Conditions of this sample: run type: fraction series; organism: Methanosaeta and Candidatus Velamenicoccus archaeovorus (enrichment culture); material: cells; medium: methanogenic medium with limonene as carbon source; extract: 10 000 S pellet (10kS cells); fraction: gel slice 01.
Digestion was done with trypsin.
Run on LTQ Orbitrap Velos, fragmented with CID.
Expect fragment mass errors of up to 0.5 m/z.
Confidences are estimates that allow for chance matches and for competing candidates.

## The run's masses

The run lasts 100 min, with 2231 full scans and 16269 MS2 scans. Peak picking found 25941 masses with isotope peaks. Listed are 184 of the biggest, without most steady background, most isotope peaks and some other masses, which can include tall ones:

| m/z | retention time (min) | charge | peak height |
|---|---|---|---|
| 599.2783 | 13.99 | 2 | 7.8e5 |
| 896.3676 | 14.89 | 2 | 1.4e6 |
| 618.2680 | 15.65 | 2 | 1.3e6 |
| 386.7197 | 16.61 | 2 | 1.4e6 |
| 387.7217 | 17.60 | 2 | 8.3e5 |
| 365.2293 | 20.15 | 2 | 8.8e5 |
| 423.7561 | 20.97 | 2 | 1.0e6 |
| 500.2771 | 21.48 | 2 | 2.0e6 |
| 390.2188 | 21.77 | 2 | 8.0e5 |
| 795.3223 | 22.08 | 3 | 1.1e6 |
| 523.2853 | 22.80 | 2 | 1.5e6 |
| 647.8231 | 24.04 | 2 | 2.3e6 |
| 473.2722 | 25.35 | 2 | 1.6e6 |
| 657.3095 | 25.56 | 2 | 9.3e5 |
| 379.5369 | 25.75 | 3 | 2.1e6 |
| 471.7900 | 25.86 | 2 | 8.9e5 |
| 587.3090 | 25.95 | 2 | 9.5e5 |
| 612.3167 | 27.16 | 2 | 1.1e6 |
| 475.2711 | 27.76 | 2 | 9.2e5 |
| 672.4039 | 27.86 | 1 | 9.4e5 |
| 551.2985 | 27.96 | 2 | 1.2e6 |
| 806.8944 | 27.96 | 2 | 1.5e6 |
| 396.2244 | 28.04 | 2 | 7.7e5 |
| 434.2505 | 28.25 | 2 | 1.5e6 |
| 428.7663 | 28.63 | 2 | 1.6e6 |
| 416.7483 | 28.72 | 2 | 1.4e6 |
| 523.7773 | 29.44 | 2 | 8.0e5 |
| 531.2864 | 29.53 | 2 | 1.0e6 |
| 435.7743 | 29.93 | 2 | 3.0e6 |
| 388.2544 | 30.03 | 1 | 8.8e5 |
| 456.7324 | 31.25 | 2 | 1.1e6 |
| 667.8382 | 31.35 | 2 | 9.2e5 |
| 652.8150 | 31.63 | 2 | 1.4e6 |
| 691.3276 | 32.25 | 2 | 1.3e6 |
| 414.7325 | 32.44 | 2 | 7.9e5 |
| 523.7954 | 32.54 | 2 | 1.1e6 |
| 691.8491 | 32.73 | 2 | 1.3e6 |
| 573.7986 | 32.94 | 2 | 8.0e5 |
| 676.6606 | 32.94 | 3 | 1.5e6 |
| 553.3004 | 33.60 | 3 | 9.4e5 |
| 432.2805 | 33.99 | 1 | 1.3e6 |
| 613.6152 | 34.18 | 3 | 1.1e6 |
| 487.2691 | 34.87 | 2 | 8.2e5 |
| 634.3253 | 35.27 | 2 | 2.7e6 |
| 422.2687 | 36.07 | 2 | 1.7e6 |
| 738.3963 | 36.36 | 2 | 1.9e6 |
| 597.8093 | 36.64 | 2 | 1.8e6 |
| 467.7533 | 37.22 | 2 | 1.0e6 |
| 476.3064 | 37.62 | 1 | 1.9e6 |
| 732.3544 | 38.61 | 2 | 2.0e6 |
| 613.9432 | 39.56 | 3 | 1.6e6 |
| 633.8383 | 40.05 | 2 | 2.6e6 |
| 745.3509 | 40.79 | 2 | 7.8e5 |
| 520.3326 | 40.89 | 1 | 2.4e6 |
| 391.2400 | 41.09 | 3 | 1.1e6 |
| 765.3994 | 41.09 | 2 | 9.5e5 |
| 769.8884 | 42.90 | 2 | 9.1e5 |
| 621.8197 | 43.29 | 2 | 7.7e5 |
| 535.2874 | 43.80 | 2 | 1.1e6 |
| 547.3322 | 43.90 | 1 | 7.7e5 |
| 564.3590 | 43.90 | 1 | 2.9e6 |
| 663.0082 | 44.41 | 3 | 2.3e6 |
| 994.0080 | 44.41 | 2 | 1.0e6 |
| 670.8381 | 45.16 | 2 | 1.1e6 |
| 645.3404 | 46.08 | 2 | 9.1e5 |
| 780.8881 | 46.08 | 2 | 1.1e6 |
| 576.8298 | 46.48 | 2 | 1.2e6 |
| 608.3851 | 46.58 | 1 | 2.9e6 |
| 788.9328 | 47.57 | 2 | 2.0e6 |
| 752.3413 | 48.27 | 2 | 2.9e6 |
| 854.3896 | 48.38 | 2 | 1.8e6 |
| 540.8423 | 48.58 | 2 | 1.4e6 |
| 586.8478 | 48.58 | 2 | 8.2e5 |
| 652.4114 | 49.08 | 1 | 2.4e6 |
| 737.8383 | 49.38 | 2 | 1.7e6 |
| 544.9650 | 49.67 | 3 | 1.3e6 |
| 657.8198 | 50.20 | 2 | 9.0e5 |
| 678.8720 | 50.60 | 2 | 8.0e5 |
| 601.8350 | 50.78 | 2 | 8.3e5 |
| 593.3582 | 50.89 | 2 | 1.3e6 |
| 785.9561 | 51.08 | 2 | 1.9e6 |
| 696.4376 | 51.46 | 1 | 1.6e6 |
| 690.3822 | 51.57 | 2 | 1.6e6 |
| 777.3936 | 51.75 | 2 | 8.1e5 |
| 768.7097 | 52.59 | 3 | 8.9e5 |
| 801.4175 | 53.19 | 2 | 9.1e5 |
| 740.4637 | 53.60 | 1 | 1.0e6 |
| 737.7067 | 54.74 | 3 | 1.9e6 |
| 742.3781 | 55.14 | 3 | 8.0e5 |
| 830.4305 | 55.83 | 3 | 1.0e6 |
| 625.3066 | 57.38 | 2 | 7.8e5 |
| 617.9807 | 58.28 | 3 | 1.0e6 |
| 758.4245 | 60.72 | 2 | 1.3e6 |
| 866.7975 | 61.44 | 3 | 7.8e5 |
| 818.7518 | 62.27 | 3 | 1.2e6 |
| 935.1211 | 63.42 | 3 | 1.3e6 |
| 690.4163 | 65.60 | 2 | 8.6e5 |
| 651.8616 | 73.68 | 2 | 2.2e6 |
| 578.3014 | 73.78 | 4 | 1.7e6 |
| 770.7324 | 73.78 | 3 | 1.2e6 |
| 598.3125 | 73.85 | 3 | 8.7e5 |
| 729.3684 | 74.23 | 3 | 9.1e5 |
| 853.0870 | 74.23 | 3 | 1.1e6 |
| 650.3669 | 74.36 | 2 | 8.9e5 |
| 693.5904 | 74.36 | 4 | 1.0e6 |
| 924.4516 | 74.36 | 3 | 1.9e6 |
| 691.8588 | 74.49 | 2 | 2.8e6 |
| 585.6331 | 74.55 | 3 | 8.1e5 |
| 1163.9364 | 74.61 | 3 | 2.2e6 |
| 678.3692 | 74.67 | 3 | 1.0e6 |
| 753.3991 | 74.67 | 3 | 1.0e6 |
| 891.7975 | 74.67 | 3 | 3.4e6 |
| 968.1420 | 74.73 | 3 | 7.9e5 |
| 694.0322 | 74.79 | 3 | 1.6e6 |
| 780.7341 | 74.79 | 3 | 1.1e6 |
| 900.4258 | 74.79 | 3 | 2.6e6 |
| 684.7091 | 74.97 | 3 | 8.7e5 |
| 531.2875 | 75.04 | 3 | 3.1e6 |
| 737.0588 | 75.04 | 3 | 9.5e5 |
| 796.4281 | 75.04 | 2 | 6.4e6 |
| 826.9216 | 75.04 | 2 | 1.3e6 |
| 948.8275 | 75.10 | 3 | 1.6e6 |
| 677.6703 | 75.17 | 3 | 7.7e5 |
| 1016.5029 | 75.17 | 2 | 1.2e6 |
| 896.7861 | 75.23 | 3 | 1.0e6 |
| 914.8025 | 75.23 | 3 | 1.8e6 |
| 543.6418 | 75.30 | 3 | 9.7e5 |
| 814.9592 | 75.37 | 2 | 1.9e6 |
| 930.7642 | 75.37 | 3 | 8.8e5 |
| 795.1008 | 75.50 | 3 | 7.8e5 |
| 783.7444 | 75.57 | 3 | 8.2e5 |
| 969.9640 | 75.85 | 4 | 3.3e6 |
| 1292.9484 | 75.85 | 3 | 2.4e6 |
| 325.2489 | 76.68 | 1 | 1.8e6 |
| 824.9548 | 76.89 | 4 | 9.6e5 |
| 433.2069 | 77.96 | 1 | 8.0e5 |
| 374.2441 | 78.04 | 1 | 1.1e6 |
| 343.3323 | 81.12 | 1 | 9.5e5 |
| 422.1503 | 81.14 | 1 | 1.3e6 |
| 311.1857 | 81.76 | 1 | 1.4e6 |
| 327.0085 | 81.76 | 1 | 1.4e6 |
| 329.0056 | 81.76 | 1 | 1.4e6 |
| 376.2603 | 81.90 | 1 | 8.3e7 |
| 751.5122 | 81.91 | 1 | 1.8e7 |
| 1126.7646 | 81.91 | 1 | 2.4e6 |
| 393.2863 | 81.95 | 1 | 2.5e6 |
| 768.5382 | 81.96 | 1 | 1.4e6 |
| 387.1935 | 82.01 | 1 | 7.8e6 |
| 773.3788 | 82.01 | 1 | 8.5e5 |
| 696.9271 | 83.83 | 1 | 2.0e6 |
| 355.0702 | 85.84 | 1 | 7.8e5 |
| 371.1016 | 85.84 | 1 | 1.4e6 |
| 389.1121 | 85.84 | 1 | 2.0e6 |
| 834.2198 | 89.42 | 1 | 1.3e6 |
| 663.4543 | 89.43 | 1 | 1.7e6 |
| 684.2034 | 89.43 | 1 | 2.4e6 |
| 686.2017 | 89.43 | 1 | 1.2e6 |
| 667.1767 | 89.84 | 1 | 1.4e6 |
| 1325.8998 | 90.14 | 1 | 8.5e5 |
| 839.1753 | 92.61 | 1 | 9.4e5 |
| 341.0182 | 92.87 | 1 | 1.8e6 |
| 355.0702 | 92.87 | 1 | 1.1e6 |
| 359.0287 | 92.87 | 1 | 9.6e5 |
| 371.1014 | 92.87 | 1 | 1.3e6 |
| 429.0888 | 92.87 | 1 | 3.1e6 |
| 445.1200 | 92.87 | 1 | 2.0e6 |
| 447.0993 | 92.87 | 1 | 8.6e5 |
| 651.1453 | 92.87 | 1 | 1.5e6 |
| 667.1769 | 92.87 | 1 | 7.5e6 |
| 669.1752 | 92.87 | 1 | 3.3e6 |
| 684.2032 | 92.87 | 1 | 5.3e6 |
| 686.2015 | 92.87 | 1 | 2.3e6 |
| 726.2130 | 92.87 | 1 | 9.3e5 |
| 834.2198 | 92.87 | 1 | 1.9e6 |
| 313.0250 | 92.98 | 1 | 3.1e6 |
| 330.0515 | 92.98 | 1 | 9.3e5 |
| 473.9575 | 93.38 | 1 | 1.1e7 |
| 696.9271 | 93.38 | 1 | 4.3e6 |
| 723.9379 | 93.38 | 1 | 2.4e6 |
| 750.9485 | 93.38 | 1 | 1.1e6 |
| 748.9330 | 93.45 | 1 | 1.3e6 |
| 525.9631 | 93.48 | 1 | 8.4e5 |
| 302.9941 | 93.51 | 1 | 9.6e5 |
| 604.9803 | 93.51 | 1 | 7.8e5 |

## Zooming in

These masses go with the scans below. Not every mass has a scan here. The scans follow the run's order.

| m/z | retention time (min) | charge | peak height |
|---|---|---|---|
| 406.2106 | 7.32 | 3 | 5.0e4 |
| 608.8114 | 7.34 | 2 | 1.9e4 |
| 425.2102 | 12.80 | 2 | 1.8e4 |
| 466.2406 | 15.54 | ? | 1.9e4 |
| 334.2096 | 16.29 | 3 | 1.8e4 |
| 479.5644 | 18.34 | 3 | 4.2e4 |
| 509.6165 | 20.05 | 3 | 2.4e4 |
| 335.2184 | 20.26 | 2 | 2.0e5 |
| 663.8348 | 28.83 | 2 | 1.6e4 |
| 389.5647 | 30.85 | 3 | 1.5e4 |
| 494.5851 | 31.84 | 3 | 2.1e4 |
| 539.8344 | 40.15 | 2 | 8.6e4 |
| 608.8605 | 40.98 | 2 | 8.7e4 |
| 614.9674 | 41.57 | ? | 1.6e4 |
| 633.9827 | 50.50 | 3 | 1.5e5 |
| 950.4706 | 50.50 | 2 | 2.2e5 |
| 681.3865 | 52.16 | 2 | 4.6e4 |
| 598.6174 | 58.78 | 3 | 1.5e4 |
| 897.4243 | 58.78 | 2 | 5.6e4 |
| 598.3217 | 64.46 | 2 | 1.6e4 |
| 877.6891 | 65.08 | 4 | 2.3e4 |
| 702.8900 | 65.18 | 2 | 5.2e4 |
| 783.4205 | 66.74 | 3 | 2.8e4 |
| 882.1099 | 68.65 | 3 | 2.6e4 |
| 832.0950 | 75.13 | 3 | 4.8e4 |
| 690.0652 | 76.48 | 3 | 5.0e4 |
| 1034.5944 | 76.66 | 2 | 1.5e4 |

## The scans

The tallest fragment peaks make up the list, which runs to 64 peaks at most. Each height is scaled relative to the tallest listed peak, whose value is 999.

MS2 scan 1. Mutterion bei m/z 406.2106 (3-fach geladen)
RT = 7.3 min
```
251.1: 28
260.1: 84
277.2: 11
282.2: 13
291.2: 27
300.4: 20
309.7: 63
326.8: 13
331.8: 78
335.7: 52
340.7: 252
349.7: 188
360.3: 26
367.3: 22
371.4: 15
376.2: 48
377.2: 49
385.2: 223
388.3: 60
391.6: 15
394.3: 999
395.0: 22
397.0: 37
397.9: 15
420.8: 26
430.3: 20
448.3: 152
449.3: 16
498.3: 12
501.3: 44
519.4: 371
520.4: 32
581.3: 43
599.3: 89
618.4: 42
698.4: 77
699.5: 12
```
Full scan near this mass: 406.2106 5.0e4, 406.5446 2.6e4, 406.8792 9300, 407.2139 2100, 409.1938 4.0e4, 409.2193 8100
Best hit: AHTTSTVAATEK
Reliability: high
Fragment annotation: y5++ (260.1) | b6++ (300.4) | y6++ (309.7) | b7-H2O++ (340.7) | b7++ (349.7) | y3 (377.2) | b8++ (385.2) | b9++ (420.8) | y4-H2O (430.3) | y4 (448.3) | y4 M+1 (449.3) | b5 (498.3) | y5-H2O (501.3) | y5 (519.4) | y5 M+1 (520.4) | b6-H2O (581.3) | b6 (599.3) | y6 (618.4) | b7 (698.4) | b7 M+1 (699.5)

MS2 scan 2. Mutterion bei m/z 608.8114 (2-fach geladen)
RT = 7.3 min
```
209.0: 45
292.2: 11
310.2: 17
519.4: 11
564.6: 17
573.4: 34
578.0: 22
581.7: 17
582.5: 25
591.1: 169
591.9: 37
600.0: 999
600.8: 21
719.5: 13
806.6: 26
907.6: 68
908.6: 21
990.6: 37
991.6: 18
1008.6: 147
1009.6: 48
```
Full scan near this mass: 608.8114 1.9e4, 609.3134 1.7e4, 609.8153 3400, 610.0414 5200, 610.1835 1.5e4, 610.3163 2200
Best hit: AHTTSTVAATEK
Reliability: high
Fragment annotation: b2 (209.0) | b3-H2O (292.2) | b3 (310.2) | y5 (519.4) | y11++ (573.4) | precursor-H2O++ (600.0) | y7 (719.5) | y8 (806.6) | y9 (907.6) | y9 M+1 (908.6) | y10-H2O (990.6) | y10 (1008.6) | y10 M+1 (1009.6)

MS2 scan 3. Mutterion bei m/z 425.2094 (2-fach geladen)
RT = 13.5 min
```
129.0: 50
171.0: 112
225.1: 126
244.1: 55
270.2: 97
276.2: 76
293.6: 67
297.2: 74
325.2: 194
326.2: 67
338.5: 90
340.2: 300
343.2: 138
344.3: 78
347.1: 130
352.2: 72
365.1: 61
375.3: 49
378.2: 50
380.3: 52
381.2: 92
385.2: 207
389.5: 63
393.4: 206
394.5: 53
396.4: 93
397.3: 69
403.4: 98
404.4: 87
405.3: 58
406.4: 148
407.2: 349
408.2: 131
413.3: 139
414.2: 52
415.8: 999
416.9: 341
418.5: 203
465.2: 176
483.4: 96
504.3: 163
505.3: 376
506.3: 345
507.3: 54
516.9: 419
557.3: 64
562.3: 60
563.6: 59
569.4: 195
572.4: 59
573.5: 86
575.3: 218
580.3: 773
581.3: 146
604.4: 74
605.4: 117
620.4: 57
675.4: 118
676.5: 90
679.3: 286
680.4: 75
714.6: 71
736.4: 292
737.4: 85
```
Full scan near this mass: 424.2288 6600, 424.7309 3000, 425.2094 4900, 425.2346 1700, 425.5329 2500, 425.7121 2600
Best hit: IGVDGGGM[Oxidation]K
Reliability: medium
Fragment annotation: b2 (171.0) | b3 (270.2) | y2-H2O (276.2) | y7++ (340.2) | b4 (385.2) | precursor-H2O++ (415.8) | y5 (465.2) | y6-H2O (562.3) | y6 (580.3) | y6 M+1 (581.3) | y7 (679.3) | y7 M+1 (680.4) | y8 (736.4) | y8 M+1 (737.4)

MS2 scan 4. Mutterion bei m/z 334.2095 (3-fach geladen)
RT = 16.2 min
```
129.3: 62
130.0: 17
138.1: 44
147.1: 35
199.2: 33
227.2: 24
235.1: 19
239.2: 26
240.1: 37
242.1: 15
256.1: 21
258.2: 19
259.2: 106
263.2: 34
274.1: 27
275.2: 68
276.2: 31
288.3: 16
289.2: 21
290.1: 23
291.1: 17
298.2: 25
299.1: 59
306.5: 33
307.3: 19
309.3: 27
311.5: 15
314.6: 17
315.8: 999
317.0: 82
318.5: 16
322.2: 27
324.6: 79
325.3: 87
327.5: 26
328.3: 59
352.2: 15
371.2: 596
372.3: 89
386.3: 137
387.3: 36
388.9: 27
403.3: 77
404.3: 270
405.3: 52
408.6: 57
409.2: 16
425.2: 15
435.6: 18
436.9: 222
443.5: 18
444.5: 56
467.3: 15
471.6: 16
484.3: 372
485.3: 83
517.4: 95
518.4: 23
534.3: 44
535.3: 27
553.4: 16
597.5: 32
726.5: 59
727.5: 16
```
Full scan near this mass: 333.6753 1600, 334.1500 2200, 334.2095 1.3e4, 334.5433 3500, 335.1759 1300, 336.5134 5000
Best hit: RVDLLEKK
Reliability: high
Fragment annotation: y1 (147.1) | b2-NH3 (239.2) | b2 (256.1) | y4++ (259.2) | y2 (275.2) | y5++ (315.8) | b3 (371.2) | b3 M+1 (372.3) | y3-H2O (386.3) | y3 (404.3) | y3 M+1 (405.3) | b4 (484.3) | b4 M+1 (485.3) | y4 (517.4) | y4 M+1 (518.4) | b5 (597.5) | b6 (726.5) | b6 M+1 (727.5)

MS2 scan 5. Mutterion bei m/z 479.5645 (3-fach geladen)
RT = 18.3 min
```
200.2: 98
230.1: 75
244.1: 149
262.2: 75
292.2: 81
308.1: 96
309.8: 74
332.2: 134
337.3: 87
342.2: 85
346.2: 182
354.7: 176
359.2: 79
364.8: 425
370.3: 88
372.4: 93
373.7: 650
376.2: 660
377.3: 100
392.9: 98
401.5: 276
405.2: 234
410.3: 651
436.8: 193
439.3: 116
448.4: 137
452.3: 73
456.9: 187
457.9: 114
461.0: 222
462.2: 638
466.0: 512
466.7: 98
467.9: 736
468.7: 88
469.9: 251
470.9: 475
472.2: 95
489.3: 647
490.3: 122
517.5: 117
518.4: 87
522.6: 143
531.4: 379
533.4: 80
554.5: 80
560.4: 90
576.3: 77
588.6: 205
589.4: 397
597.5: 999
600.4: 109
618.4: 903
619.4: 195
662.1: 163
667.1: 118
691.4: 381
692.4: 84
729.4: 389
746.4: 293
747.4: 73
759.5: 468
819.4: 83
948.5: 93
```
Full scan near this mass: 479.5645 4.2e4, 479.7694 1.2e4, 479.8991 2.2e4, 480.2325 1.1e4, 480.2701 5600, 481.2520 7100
Best hit: IEDMSDTRADKR
Reliability: very low
Competing matches: PDYIANTERDSR (very low)
More than one sequence is compatible with the scan.
Fragment annotation (first sequence): b6-H2O++ (337.3) | b6++ (346.2) | y6++ (373.7) | b8-H2O++ or y8-H2O++ (466.0) | y4 or b4 (489.3) | b5 (576.3) | b6 (691.4) | b6 M+1 (692.4) | y6 (746.4) | y6 M+1 (747.4) | y8 or b8 (948.5)

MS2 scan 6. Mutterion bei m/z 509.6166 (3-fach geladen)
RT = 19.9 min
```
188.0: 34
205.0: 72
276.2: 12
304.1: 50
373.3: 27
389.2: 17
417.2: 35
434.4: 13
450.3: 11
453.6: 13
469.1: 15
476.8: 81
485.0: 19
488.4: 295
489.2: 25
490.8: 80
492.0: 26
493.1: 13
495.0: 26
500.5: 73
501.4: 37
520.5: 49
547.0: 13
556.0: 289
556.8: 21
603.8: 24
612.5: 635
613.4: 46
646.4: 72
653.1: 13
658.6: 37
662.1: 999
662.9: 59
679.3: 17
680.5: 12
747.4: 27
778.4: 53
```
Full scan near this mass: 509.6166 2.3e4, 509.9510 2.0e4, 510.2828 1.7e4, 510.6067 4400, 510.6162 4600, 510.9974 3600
Best hit: GM[Oxidation]VLAATGSITPHKK
Reliability: fairly high
Fragment annotation: b2 (205.0) | b3 (304.1) | b4 (417.2) | b5 (488.4) | y10++ (520.5) | y11++ (556.0) | y12++ (612.5) | y13++ (662.1)

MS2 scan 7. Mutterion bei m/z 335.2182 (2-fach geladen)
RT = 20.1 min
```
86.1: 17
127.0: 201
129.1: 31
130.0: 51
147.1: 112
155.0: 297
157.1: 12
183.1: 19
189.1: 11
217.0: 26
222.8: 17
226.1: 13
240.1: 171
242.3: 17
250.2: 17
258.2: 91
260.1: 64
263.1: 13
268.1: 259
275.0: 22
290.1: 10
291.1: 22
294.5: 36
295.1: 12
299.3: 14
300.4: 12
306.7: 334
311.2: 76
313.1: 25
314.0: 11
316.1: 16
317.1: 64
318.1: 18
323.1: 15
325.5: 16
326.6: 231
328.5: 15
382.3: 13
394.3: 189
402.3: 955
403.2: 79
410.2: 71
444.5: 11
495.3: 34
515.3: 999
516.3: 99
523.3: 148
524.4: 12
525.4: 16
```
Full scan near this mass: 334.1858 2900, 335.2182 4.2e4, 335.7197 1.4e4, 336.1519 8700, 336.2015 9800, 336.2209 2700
Best hit: GPIAAIK
Reliability: high
Fragment annotation: a2 (127.0) | y1-H2O (129.1) | y1-NH3 (130.0) | y1 (147.1) | b2 (155.0) | a3 (240.1) | y5++ (258.2) | y2 (260.1) | b3 (268.1) | y6++ (306.7) | a4 (311.2) | y4 (402.3) | y4 M+1 (403.2) | b5 (410.2) | a6 (495.3) | y5 (515.3) | y5 M+1 (516.3) | b6 (523.3) | b6 M+1 (524.4)

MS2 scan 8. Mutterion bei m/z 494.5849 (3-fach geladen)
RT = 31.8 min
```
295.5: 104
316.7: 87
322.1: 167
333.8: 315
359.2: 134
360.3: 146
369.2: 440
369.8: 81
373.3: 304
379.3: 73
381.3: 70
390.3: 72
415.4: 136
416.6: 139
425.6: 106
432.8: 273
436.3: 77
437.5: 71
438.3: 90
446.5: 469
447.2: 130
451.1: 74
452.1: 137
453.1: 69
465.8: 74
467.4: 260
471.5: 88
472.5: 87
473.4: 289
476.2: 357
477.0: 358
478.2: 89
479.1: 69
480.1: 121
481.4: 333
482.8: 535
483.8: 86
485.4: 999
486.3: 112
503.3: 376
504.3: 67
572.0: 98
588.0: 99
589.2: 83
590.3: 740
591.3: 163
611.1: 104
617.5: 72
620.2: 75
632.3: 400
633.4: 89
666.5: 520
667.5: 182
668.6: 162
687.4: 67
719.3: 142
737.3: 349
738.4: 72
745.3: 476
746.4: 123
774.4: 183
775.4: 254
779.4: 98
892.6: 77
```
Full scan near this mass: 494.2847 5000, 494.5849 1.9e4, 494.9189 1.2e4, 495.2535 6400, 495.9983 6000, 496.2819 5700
Best hit: M[Oxidation]NKLEIFSGNANK
Reliability: high
Fragment annotation: b5++ (316.7) | y7++ (369.2) | b6++ (373.3) | b7++ (446.5) | b8-H2O++ or y9-H2O++ (481.4) | y5 or b4 (503.3) | y6 (590.3) | y6 M+1 (591.3) | y11++ (611.1) | b5 (632.3) | b5 M+1 (633.4) | y7 (737.3) | y7 M+1 (738.4) | b6 (745.3) | b6 M+1 (746.4) | b7 (892.6)

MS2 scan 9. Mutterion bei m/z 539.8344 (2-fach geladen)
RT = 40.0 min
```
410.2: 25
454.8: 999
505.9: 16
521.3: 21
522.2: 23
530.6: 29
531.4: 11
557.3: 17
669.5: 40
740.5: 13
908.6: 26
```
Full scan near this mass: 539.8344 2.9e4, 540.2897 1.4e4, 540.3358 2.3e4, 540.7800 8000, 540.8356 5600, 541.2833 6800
Best hit: GIPAAPGIVVGK
Reliability: fairly high
Fragment annotation: b5 (410.2) | y10++ (454.8) | y7 (669.5) | y10 (908.6)

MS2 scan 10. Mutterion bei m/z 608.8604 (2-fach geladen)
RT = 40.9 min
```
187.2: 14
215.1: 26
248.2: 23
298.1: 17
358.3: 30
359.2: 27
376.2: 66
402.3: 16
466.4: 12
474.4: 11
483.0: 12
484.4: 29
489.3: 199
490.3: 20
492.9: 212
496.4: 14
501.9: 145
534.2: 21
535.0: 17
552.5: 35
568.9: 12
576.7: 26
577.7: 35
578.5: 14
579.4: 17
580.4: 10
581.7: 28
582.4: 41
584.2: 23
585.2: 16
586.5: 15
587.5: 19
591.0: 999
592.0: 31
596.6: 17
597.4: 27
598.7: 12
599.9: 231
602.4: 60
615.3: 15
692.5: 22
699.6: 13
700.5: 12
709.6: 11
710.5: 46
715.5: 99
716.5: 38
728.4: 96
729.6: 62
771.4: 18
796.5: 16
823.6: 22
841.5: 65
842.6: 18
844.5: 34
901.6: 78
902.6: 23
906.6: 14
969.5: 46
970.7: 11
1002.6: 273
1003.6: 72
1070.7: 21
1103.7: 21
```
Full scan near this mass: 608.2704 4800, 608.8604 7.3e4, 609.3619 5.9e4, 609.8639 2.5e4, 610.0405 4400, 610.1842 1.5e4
Best hit: ITTGELIIQTK
Reliability: high
Fragment annotation: b2 (215.1) | y2 (248.2) | y3 (376.2) | b5-H2O (484.4) | y4 (489.3) | y4 M+1 (490.3) | y9-H2O++ (492.9) | y9++ (501.9) | y10++ (552.5) | b6-H2O (597.4) | precursor-H2O++ (599.9) | y5 (602.4) | b6 (615.3) | b7-H2O (710.5) | y6 (715.5) | y6 M+1 (716.5) | b7 (728.4) | b8-H2O (823.6) | b8 (841.5) | b8 M+1 (842.6) | y7 (844.5) | y8 (901.6) | y8 M+1 (902.6) | b9 (969.5) | b9 M+1 (970.7) | y9 (1002.6) | y9 M+1 (1003.6) | b10 (1070.7) | y10 (1103.7)

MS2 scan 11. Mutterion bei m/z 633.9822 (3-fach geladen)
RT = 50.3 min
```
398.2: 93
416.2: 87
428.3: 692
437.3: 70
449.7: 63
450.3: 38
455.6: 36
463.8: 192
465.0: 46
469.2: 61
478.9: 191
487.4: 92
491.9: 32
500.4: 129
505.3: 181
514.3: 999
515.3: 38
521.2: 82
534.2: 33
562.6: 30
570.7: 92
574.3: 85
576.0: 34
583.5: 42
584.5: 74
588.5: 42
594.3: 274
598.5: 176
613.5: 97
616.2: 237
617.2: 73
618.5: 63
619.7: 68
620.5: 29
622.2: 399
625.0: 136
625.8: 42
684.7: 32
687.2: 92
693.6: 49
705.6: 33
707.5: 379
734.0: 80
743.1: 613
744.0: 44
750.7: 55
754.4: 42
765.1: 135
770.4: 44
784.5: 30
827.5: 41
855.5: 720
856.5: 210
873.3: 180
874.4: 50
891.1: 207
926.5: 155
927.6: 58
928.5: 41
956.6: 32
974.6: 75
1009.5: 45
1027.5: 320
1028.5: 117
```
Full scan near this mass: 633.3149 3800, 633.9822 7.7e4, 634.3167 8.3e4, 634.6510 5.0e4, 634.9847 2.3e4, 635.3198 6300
Best hit: AGGHSFGGVGVTPAAFAPQAT
Reliability: high
Fragment annotation: y4-H2O (398.2) | y4 (416.2) | b11++ (463.8) | y5-H2O (469.2) | y5 (487.4) | b12-H2O++ (505.3) | b12++ (514.3) | b14++ (598.5) | b15-H2O++ (625.0) | y7-H2O (687.2) | b16++ (707.5) | b17++ (743.1) | b9 (770.4) | b10 (827.5) | b19++ (855.5) | y9 (873.3) | y9 M+1 (874.4) | b20++ (891.1) | b11 (926.5) | b11 M+1 (927.6) | y10 (974.6) | b12 (1027.5) | b12 M+1 (1028.5)

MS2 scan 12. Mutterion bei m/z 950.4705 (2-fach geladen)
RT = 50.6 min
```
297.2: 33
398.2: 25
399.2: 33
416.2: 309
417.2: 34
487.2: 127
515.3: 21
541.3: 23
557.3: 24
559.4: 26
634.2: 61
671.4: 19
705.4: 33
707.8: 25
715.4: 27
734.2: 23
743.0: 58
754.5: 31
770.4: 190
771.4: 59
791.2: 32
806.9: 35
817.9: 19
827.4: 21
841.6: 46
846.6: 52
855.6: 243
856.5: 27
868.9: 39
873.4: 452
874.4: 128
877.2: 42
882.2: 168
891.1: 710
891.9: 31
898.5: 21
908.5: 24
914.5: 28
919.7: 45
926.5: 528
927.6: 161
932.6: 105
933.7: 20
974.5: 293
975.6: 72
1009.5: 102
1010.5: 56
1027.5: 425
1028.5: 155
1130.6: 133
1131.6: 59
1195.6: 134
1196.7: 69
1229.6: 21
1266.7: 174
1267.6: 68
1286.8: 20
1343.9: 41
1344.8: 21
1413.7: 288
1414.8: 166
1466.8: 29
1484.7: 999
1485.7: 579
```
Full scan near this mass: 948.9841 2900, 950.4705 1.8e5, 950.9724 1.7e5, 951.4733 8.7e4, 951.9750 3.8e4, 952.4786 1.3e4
The same neutral mass as scan 11, in a different charge state and at about the same time. Shared peaks include scan 11's b11, b12, b19++, b20++, y4, y5, y9 and y10.
Best hit: AGGHSFGGVGVTPAAFAPQAT
Reliability: high
Fragment annotation: y4-H2O (398.2) | y4-NH3 (399.2) | y4 (416.2) | y4 M+1 (417.2) | y5 (487.2) | b6 (557.3) | b8 (671.4) | y7 (705.4) | b9 (770.4) | b9 M+1 (771.4) | b10 (827.4) | b19++ (855.6) | y9 (873.4) | y9 M+1 (874.4) | b20++ (891.1) | a11 (898.5) | b11-H2O (908.5) | b11 (926.5) | b11 M+1 (927.6) | y10 (974.5) | y10 M+1 (975.6) | b12-H2O (1009.5) | b12 (1027.5) | b12 M+1 (1028.5) | y12 (1130.6) | y12 M+1 (1131.6) | b14 (1195.6) | b14 M+1 (1196.7) | y13 (1229.6) | b15 (1266.7) | b15 M+1 (1267.6) | b16 (1413.7) | b16 M+1 (1414.8) | b17-H2O (1466.8) | b17 (1484.7) | b17 M+1 (1485.7)

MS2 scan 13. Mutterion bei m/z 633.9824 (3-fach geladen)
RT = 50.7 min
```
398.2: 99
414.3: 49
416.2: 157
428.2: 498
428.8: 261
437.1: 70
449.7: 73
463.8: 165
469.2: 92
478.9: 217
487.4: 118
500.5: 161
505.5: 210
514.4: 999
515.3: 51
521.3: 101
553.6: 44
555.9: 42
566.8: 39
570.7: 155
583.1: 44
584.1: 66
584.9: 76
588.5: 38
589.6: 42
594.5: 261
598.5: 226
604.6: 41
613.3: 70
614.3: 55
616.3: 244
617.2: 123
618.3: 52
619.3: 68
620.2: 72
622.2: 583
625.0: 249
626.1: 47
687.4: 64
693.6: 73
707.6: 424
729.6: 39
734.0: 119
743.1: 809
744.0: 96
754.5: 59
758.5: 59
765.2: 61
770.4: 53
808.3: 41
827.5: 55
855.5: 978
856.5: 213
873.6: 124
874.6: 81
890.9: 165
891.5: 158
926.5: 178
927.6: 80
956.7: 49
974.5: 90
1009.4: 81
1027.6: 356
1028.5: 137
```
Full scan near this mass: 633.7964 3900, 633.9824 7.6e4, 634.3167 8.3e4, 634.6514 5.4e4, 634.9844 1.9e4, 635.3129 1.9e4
Same precursor as scan 11 and at about the same time. Shared peaks include scan 11's b16++, b17++, b19++, b20++, y4, y5, y9 and y10.
Best hit: AGGHSFGGVGVTPAAFAPQAT
Reliability: high
Fragment annotation: y4-H2O (398.2) | b10++ (414.3) | y4 (416.2) | b11++ (463.8) | y5 (487.4) | b12-H2O++ (505.5) | b12++ (514.4) | b14++ (598.5) | y6-H2O (616.3) | y6-H2O M+1 (617.2) | b15-H2O++ (625.0) | y7-H2O (687.4) | b16++ (707.6) | b17-H2O++ (734.0) | b17++ (743.1) | y8-H2O (758.5) | b9 (770.4) | b10 (827.5) | b19++ (855.5) | y9 (873.6) | y9 M+1 (874.6) | b20++ (890.9) | b11 (926.5) | b11 M+1 (927.6) | y10 (974.5) | b12 (1027.6) | b12 M+1 (1028.5)

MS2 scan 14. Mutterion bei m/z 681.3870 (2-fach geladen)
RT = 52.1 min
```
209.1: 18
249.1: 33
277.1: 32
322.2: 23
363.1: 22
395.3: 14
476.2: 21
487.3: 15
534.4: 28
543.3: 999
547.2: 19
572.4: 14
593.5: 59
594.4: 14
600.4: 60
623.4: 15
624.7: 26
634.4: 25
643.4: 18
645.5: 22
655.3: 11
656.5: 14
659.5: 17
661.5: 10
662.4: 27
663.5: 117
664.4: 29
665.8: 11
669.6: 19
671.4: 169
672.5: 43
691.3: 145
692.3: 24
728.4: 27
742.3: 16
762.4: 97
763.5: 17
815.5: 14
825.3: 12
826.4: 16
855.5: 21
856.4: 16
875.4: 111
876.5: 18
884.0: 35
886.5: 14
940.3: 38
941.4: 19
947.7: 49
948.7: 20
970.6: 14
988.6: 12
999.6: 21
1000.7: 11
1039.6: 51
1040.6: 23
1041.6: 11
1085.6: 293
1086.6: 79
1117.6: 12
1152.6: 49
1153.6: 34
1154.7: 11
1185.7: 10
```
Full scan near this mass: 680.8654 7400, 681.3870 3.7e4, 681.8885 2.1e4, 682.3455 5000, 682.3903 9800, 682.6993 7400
Best hit: LYPIIAGSALTDK
Reliability: high
Fragment annotation: a2 (249.1) | b2 (277.1) | y3 (363.1) | y4 (476.2) | y11++ (543.3) | b5 (600.4) | y6 (634.4) | b6 (671.4) | y7 (691.3) | y7 M+1 (692.3) | b7 (728.4) | y8 (762.4) | y8 M+1 (763.5) | b8 (815.5) | y9 (875.4) | y9 M+1 (876.5) | b9 (886.5) | b10 (999.6) | b10 M+1 (1000.7) | y11 (1085.6) | y11 M+1 (1086.6)

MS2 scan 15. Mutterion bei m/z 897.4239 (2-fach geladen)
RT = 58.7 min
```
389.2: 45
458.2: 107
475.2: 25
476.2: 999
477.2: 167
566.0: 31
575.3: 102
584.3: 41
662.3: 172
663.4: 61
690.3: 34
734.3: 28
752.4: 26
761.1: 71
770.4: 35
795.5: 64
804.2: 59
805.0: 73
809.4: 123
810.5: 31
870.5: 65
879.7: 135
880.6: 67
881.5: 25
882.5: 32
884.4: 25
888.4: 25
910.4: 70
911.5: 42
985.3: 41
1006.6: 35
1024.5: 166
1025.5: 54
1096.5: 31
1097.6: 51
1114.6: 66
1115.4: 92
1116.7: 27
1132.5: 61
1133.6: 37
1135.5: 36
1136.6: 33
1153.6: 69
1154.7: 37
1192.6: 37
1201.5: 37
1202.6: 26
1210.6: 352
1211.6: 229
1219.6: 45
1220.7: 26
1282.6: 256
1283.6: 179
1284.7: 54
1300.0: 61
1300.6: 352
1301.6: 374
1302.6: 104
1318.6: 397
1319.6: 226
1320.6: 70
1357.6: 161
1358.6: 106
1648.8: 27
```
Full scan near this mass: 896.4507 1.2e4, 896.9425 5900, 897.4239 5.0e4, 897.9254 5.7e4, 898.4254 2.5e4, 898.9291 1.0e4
Best hit: VSSYFGENTFSVPTMK
Reliability: high
Fragment annotation: y4-H2O (458.2) | y4 (476.2) | y4 M+1 (477.2) | y5 (575.3) | b5 (584.3) | y6 (662.3) | y6 M+1 (663.4) | b7-H2O (752.4) | y13++ (761.1) | b7 (770.4) | y7 (809.4) | y7 M+1 (810.5) | b8 (884.4) | precursor-H2O++ (888.4) | y8 (910.4) | y8 M+1 (911.5) | b9 (985.3) | y9 (1024.5) | y9 M+1 (1025.5) | b10-H2O (1114.6) | b10-NH3 (1115.4) | b10 (1132.5) | b10 M+1 (1133.6) | y10-H2O (1135.5) | y10 (1153.6) | y10 M+1 (1154.7) | y11-H2O (1192.6) | b11-H2O (1201.5) | y11 (1210.6) | y11 M+1 (1211.6) | b11 (1219.6) | b11 M+1 (1220.7) | b12-H2O (1300.6) | b12-NH3 (1301.6) | b12-NH3 M+1 (1302.6) | b12 (1318.6) | b12 M+1 (1319.6) | y12 (1357.6) | y12 M+1 (1358.6)

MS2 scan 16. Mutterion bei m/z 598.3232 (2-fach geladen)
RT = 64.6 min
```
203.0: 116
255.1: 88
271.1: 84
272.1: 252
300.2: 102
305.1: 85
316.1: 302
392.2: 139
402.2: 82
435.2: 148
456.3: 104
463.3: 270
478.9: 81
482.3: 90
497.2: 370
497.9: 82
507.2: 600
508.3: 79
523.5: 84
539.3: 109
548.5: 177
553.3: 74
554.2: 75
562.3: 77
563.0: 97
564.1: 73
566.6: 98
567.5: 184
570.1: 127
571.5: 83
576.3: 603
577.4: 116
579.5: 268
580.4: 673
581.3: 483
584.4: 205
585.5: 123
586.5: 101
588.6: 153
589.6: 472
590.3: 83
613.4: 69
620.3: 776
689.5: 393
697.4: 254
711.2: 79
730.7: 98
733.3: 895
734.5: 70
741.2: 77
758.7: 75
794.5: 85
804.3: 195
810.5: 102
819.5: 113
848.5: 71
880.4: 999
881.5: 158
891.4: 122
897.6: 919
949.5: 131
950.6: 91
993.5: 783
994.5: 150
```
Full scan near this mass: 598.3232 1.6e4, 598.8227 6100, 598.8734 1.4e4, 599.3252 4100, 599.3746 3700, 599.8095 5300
Best hit: AMLFLLDSSAK
Reliability: high
Fragment annotation: b2 (203.0) | y3 (305.1) | b3 (316.1) | y4 (392.2) | a4 (435.2) | b4 (463.3) | y9++ (497.2) | y5 (507.2) | y5 M+1 (508.3) | y10++ (563.0) | b5 (576.3) | b5 M+1 (577.4) | precursor-H2O++ (589.6) | y6 (620.3) | b6 (689.5) | y7 (733.3) | y7 M+1 (734.5) | b7 (804.3) | y8 (880.4) | y8 M+1 (881.5) | b8 (891.4) | y9 (993.5) | y9 M+1 (994.5)

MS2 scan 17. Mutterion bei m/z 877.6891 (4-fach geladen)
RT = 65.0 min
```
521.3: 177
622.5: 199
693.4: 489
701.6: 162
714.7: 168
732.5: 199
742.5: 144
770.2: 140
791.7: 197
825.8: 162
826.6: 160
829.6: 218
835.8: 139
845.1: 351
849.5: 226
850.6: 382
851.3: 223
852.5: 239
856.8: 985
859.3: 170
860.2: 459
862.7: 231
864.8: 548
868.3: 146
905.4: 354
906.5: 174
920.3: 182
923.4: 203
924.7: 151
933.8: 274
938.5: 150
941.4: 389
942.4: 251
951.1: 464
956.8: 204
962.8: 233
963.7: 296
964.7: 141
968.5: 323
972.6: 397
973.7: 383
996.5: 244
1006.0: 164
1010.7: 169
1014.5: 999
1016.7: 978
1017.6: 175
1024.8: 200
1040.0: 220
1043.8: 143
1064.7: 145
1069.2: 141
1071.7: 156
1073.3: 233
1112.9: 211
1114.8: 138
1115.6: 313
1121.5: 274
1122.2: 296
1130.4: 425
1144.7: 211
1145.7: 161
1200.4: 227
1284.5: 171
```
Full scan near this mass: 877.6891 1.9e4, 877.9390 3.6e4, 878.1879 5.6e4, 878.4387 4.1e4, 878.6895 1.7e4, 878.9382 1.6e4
Best hit: ASTTTGSYTAPAN[Deamidated]GSLTSTSGLTLTTTNGVATFAGVK
Reliability: very low
Competing matches: ASTTTGSYTAPANGSLTSTSGLTLTTTN[Deamidated]GVATFAGVK (very low)
Positional isomers that this scan does not fully resolve.
Fragment annotation (first sequence): y5 (521.3) | y6 (622.5) | y7 (693.4) | y9 (849.5) | b9-H2O (852.5) | y19++ (920.3) | b10-H2O (923.4) | b10 (941.4) | b10 M+1 (942.4) | y20++ or y10 (963.7) | b22++ or y21++ (1014.5) | y11 (1064.7) | b24++ (1121.5) | y25++ (1200.4) | y27++ (1284.5)

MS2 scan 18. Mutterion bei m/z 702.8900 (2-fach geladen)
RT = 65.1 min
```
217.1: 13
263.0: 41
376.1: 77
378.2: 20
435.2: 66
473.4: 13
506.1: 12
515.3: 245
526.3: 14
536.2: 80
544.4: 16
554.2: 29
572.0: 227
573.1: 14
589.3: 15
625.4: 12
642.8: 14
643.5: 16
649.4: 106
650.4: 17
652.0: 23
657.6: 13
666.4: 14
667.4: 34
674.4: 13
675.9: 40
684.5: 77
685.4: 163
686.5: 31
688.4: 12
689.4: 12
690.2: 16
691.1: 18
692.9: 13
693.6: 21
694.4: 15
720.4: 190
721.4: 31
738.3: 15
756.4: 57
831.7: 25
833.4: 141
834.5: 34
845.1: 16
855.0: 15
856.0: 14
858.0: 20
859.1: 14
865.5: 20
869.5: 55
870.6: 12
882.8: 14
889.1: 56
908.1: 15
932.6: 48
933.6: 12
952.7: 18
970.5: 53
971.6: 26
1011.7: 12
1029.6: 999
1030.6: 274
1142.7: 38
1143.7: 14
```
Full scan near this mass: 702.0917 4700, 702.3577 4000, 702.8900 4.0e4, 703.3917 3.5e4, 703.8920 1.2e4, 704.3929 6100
Best hit: FDIPVIAITGSSGK
Reliability: high
Fragment annotation: b2 (263.0) | b3 (376.1) | y5 (435.2) | y11++ (515.3) | y6 (536.2) | b5-H2O (554.2) | y12++ (572.0) | y7 (649.4) | y7 M+1 (650.4) | b6-H2O (667.4) | b6 (685.4) | b6 M+1 (686.5) | y8 (720.4) | y8 M+1 (721.4) | b7 (756.4) | y9 (833.4) | y9 M+1 (834.5) | b8 (869.5) | b8 M+1 (870.6) | y10 (932.6) | y10 M+1 (933.6) | b9 (970.5) | b9 M+1 (971.6) | y11 (1029.6) | y11 M+1 (1030.6) | y12 (1142.7) | y12 M+1 (1143.7)

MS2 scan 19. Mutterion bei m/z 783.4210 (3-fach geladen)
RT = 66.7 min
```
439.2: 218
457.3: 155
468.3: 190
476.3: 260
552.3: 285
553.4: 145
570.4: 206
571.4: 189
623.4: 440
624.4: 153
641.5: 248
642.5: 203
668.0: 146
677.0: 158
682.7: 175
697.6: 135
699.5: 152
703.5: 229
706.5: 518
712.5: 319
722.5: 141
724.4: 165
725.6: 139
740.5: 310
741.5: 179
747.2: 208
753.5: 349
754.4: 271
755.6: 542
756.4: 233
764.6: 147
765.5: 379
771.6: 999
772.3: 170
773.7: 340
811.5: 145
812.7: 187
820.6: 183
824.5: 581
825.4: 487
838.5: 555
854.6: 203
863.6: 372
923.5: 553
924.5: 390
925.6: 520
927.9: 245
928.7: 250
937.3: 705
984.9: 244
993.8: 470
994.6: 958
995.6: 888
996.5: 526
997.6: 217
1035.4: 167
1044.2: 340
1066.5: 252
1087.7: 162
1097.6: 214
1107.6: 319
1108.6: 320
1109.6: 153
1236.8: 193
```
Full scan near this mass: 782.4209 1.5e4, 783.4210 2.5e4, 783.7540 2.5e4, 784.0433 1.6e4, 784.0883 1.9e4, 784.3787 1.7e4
Best hit: KIAEEALGLATGQEVNTFLTSR
Reliability: high
Fragment annotation: y4 (476.3) | y5 (623.4) | y5 M+1 (624.4) | y12++ (677.0) | b14-H2O++ (697.6) | b14++ (706.5) | y13++ (712.5) | y6 (724.4) | y7 (838.5) | b17++ (863.6) | b9 (925.6) | b18++ (937.3) | b19++ (993.8) | b20++ (1044.2) | y9 (1066.5) | b21++ (1087.7) | b11 (1097.6)

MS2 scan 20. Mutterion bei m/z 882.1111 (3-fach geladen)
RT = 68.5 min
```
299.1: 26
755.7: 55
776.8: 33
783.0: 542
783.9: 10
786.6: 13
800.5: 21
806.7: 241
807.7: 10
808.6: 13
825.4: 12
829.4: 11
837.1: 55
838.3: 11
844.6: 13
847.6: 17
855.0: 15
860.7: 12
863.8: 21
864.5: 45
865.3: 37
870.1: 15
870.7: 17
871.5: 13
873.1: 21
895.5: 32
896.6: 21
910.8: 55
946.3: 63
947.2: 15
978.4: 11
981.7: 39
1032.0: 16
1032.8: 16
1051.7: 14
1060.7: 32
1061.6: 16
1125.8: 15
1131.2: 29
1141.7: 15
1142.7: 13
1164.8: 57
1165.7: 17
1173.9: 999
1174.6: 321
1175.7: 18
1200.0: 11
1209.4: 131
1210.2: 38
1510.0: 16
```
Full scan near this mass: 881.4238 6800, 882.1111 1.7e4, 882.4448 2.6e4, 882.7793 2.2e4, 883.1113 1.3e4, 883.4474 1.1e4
Best hit: NLAPEGTAAFYPGFDVVPHQWVTK
Reliability: fairly high
Fragment annotation: b3 (299.1) | y13++ (755.7) | y21+++ (783.0) | y22+++ (806.7) | y14++ (837.1) | y7 (895.5) | y7 M+1 (896.6) | y15++ (910.8) | y16++ (946.3) | y17++ (981.7) | y19++ (1060.7) | y21++ (1173.9) | y22++ (1209.4)

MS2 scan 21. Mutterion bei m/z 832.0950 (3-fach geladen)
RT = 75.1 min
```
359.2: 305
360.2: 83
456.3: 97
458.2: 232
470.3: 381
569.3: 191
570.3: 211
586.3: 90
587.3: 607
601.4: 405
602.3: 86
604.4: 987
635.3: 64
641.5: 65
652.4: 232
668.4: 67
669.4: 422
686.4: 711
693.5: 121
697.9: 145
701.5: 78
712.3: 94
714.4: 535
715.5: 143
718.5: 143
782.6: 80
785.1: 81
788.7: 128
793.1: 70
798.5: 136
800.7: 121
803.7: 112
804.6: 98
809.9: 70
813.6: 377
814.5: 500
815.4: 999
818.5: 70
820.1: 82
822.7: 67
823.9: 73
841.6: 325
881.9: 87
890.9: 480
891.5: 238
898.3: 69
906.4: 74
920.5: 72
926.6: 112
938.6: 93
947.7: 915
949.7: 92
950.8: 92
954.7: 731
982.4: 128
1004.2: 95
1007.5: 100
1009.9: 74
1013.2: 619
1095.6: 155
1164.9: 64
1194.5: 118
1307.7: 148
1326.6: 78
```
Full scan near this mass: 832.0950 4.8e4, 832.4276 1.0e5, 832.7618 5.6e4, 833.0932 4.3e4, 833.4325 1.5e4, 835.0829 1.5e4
Best hit: NSGQTVPSYDDIYQLVIMPVVR
Reliability: fairly high
Fragment annotation: a4 (359.2) | y4 (470.3) | b6-H2O (569.3) | b6-NH3 (570.3) | b6 (587.3) | y5 (601.4) | y5 M+1 (602.3) | y6 (714.4) | y6 M+1 (715.5) | b14++ (785.1) | y7 (813.6) | b15++ (841.6) | b16-H2O++ (881.9) | b16++ (890.9) | y8 (926.6) | b17-H2O++ (938.6) | b17++ (947.7) | y16++ (954.7) | y17++ or b18-H2O++ (1004.2) | b18++ (1013.2)

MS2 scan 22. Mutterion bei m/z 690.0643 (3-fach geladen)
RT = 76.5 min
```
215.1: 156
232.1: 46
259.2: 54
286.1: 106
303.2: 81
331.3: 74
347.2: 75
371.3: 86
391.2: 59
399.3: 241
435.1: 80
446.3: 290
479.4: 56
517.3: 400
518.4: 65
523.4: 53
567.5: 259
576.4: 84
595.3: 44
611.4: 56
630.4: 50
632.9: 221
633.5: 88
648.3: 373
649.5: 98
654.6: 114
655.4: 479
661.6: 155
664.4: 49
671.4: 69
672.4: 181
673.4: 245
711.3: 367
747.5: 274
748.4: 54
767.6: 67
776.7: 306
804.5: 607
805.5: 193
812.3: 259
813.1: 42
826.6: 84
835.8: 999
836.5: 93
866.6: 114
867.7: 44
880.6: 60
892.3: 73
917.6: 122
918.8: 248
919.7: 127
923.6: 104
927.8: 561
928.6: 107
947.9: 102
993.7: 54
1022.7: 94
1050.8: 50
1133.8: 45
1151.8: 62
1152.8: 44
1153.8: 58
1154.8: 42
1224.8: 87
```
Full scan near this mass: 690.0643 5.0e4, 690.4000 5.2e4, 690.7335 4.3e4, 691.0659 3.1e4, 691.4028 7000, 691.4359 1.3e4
Best hit: TIAIPGTLLISAIGVMADVGR
Reliability: high
Fragment annotation: b2 (215.1) | y2 (232.1) | y5++ (259.2) | b3 (286.1) | y3 (331.3) | a4 (371.3) | b4 (399.3) | y4 (446.3) | y5 (517.3) | y5 M+1 (518.4) | b12-H2O++ (567.5) | b12++ (576.4) | y6-H2O (630.4) | b13++ (632.9) | y6 (648.3) | y6 M+1 (649.5) | b14++ (661.6) | b15++ (711.3) | y7 (747.5) | y7 M+1 (748.4) | b16++ (776.7) | y8 (804.5) | y8 M+1 (805.5) | b17++ (812.3) | y17-H2O++ (826.6) | y17++ (835.8) | b9 (880.6) | y18++ (892.3) | y9 (917.6) | y19-H2O++ or b19++ (918.8) | y19++ (927.8) | b20++ (947.9) | b10 (993.7) | b12-H2O (1133.8) | b12 (1151.8) | b12 M+1 (1152.8)

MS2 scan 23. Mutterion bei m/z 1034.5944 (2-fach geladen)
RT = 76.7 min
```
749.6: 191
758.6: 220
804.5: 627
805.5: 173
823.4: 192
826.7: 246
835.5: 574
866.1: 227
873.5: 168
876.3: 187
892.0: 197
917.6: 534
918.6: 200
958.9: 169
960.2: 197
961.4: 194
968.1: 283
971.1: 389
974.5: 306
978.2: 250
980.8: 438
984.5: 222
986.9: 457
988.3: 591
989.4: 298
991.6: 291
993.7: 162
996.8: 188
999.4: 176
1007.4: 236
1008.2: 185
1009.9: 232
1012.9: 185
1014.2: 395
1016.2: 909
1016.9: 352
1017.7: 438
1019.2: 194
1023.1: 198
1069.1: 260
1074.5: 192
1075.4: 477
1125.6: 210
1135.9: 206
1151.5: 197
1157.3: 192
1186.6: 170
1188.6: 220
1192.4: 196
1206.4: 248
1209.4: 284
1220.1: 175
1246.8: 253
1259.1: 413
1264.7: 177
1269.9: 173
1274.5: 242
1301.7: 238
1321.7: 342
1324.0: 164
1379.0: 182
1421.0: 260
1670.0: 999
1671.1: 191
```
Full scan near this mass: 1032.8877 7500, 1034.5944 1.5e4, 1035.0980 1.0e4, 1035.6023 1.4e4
The same neutral mass as scan 22, in a different charge state and at about the same time. Shared peaks include scan 22's b10, y8, y9, y17++ and y18++.
Best hit: TIAIPGTLLISAIGVMADVGR
Reliability: high
Fragment annotation: b8-H2O or y15-H2O++ (749.6) | y15++ (758.6) | y8 (804.5) | y8 M+1 (805.5) | y17++ (835.5) | y18++ (892.0) | y9 (917.6) | y9 M+1 (918.6) | y10 (988.3) | y10 M+1 (989.4) | b10 (993.7) | y11 (1075.4) | y12 (1188.6) | b13-H2O (1246.8) | b13 (1264.7) | y13 (1301.7) | b14 (1321.7) | b15 (1421.0) | y17 (1670.0) | y17 M+1 (1671.1)

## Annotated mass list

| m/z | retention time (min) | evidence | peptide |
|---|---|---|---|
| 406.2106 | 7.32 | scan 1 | AHTTSTVAATEK |
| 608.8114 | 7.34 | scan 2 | AHTTSTVAATEK |
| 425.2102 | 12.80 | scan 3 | IGVDGGGM[Oxidation]K (uncertain) |
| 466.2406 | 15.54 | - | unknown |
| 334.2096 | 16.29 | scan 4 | RVDLLEKK |
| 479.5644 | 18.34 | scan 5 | IEDMSDTRADKR (only a guess) |
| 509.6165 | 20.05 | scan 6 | GM[Oxidation]VLAATGSITPHKK |
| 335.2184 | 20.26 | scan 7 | GPIAAIK |
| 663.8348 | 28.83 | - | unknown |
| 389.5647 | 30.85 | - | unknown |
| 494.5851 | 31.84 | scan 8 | M[Oxidation]NKLEIFSGNANK |
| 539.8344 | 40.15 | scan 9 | GIPAAPGIVVGK |
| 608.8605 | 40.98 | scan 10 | ITTGELIIQTK |
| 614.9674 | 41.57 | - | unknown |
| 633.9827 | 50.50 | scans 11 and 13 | AGGHSFGGVGVTPAAFAPQAT |
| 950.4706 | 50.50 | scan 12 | AGGHSFGGVGVTPAAFAPQAT |
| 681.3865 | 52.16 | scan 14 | LYPIIAGSALTDK |
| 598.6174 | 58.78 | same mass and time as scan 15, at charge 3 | VSSYFGENTFSVPTMK |
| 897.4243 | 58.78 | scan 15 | VSSYFGENTFSVPTMK |
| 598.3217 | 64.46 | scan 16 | AMLFLLDSSAK |
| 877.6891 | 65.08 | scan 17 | ASTTTGSYTAPAN[Deamidated]GSLTSTSGLTLTTTNGVATFAGVK (only a guess) |
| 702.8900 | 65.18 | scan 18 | FDIPVIAITGSSGK |
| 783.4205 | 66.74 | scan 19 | KIAEEALGLATGQEVNTFLTSR |
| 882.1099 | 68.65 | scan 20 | NLAPEGTAAFYPGFDVVPHQWVTK |
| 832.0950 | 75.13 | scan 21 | NSGQTVPSYDDIYQLVIMPVVR |
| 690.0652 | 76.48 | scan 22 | TIAIPGTLLISAIGVMADVGR |
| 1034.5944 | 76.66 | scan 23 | TIAIPGTLLISAIGVMADVGR |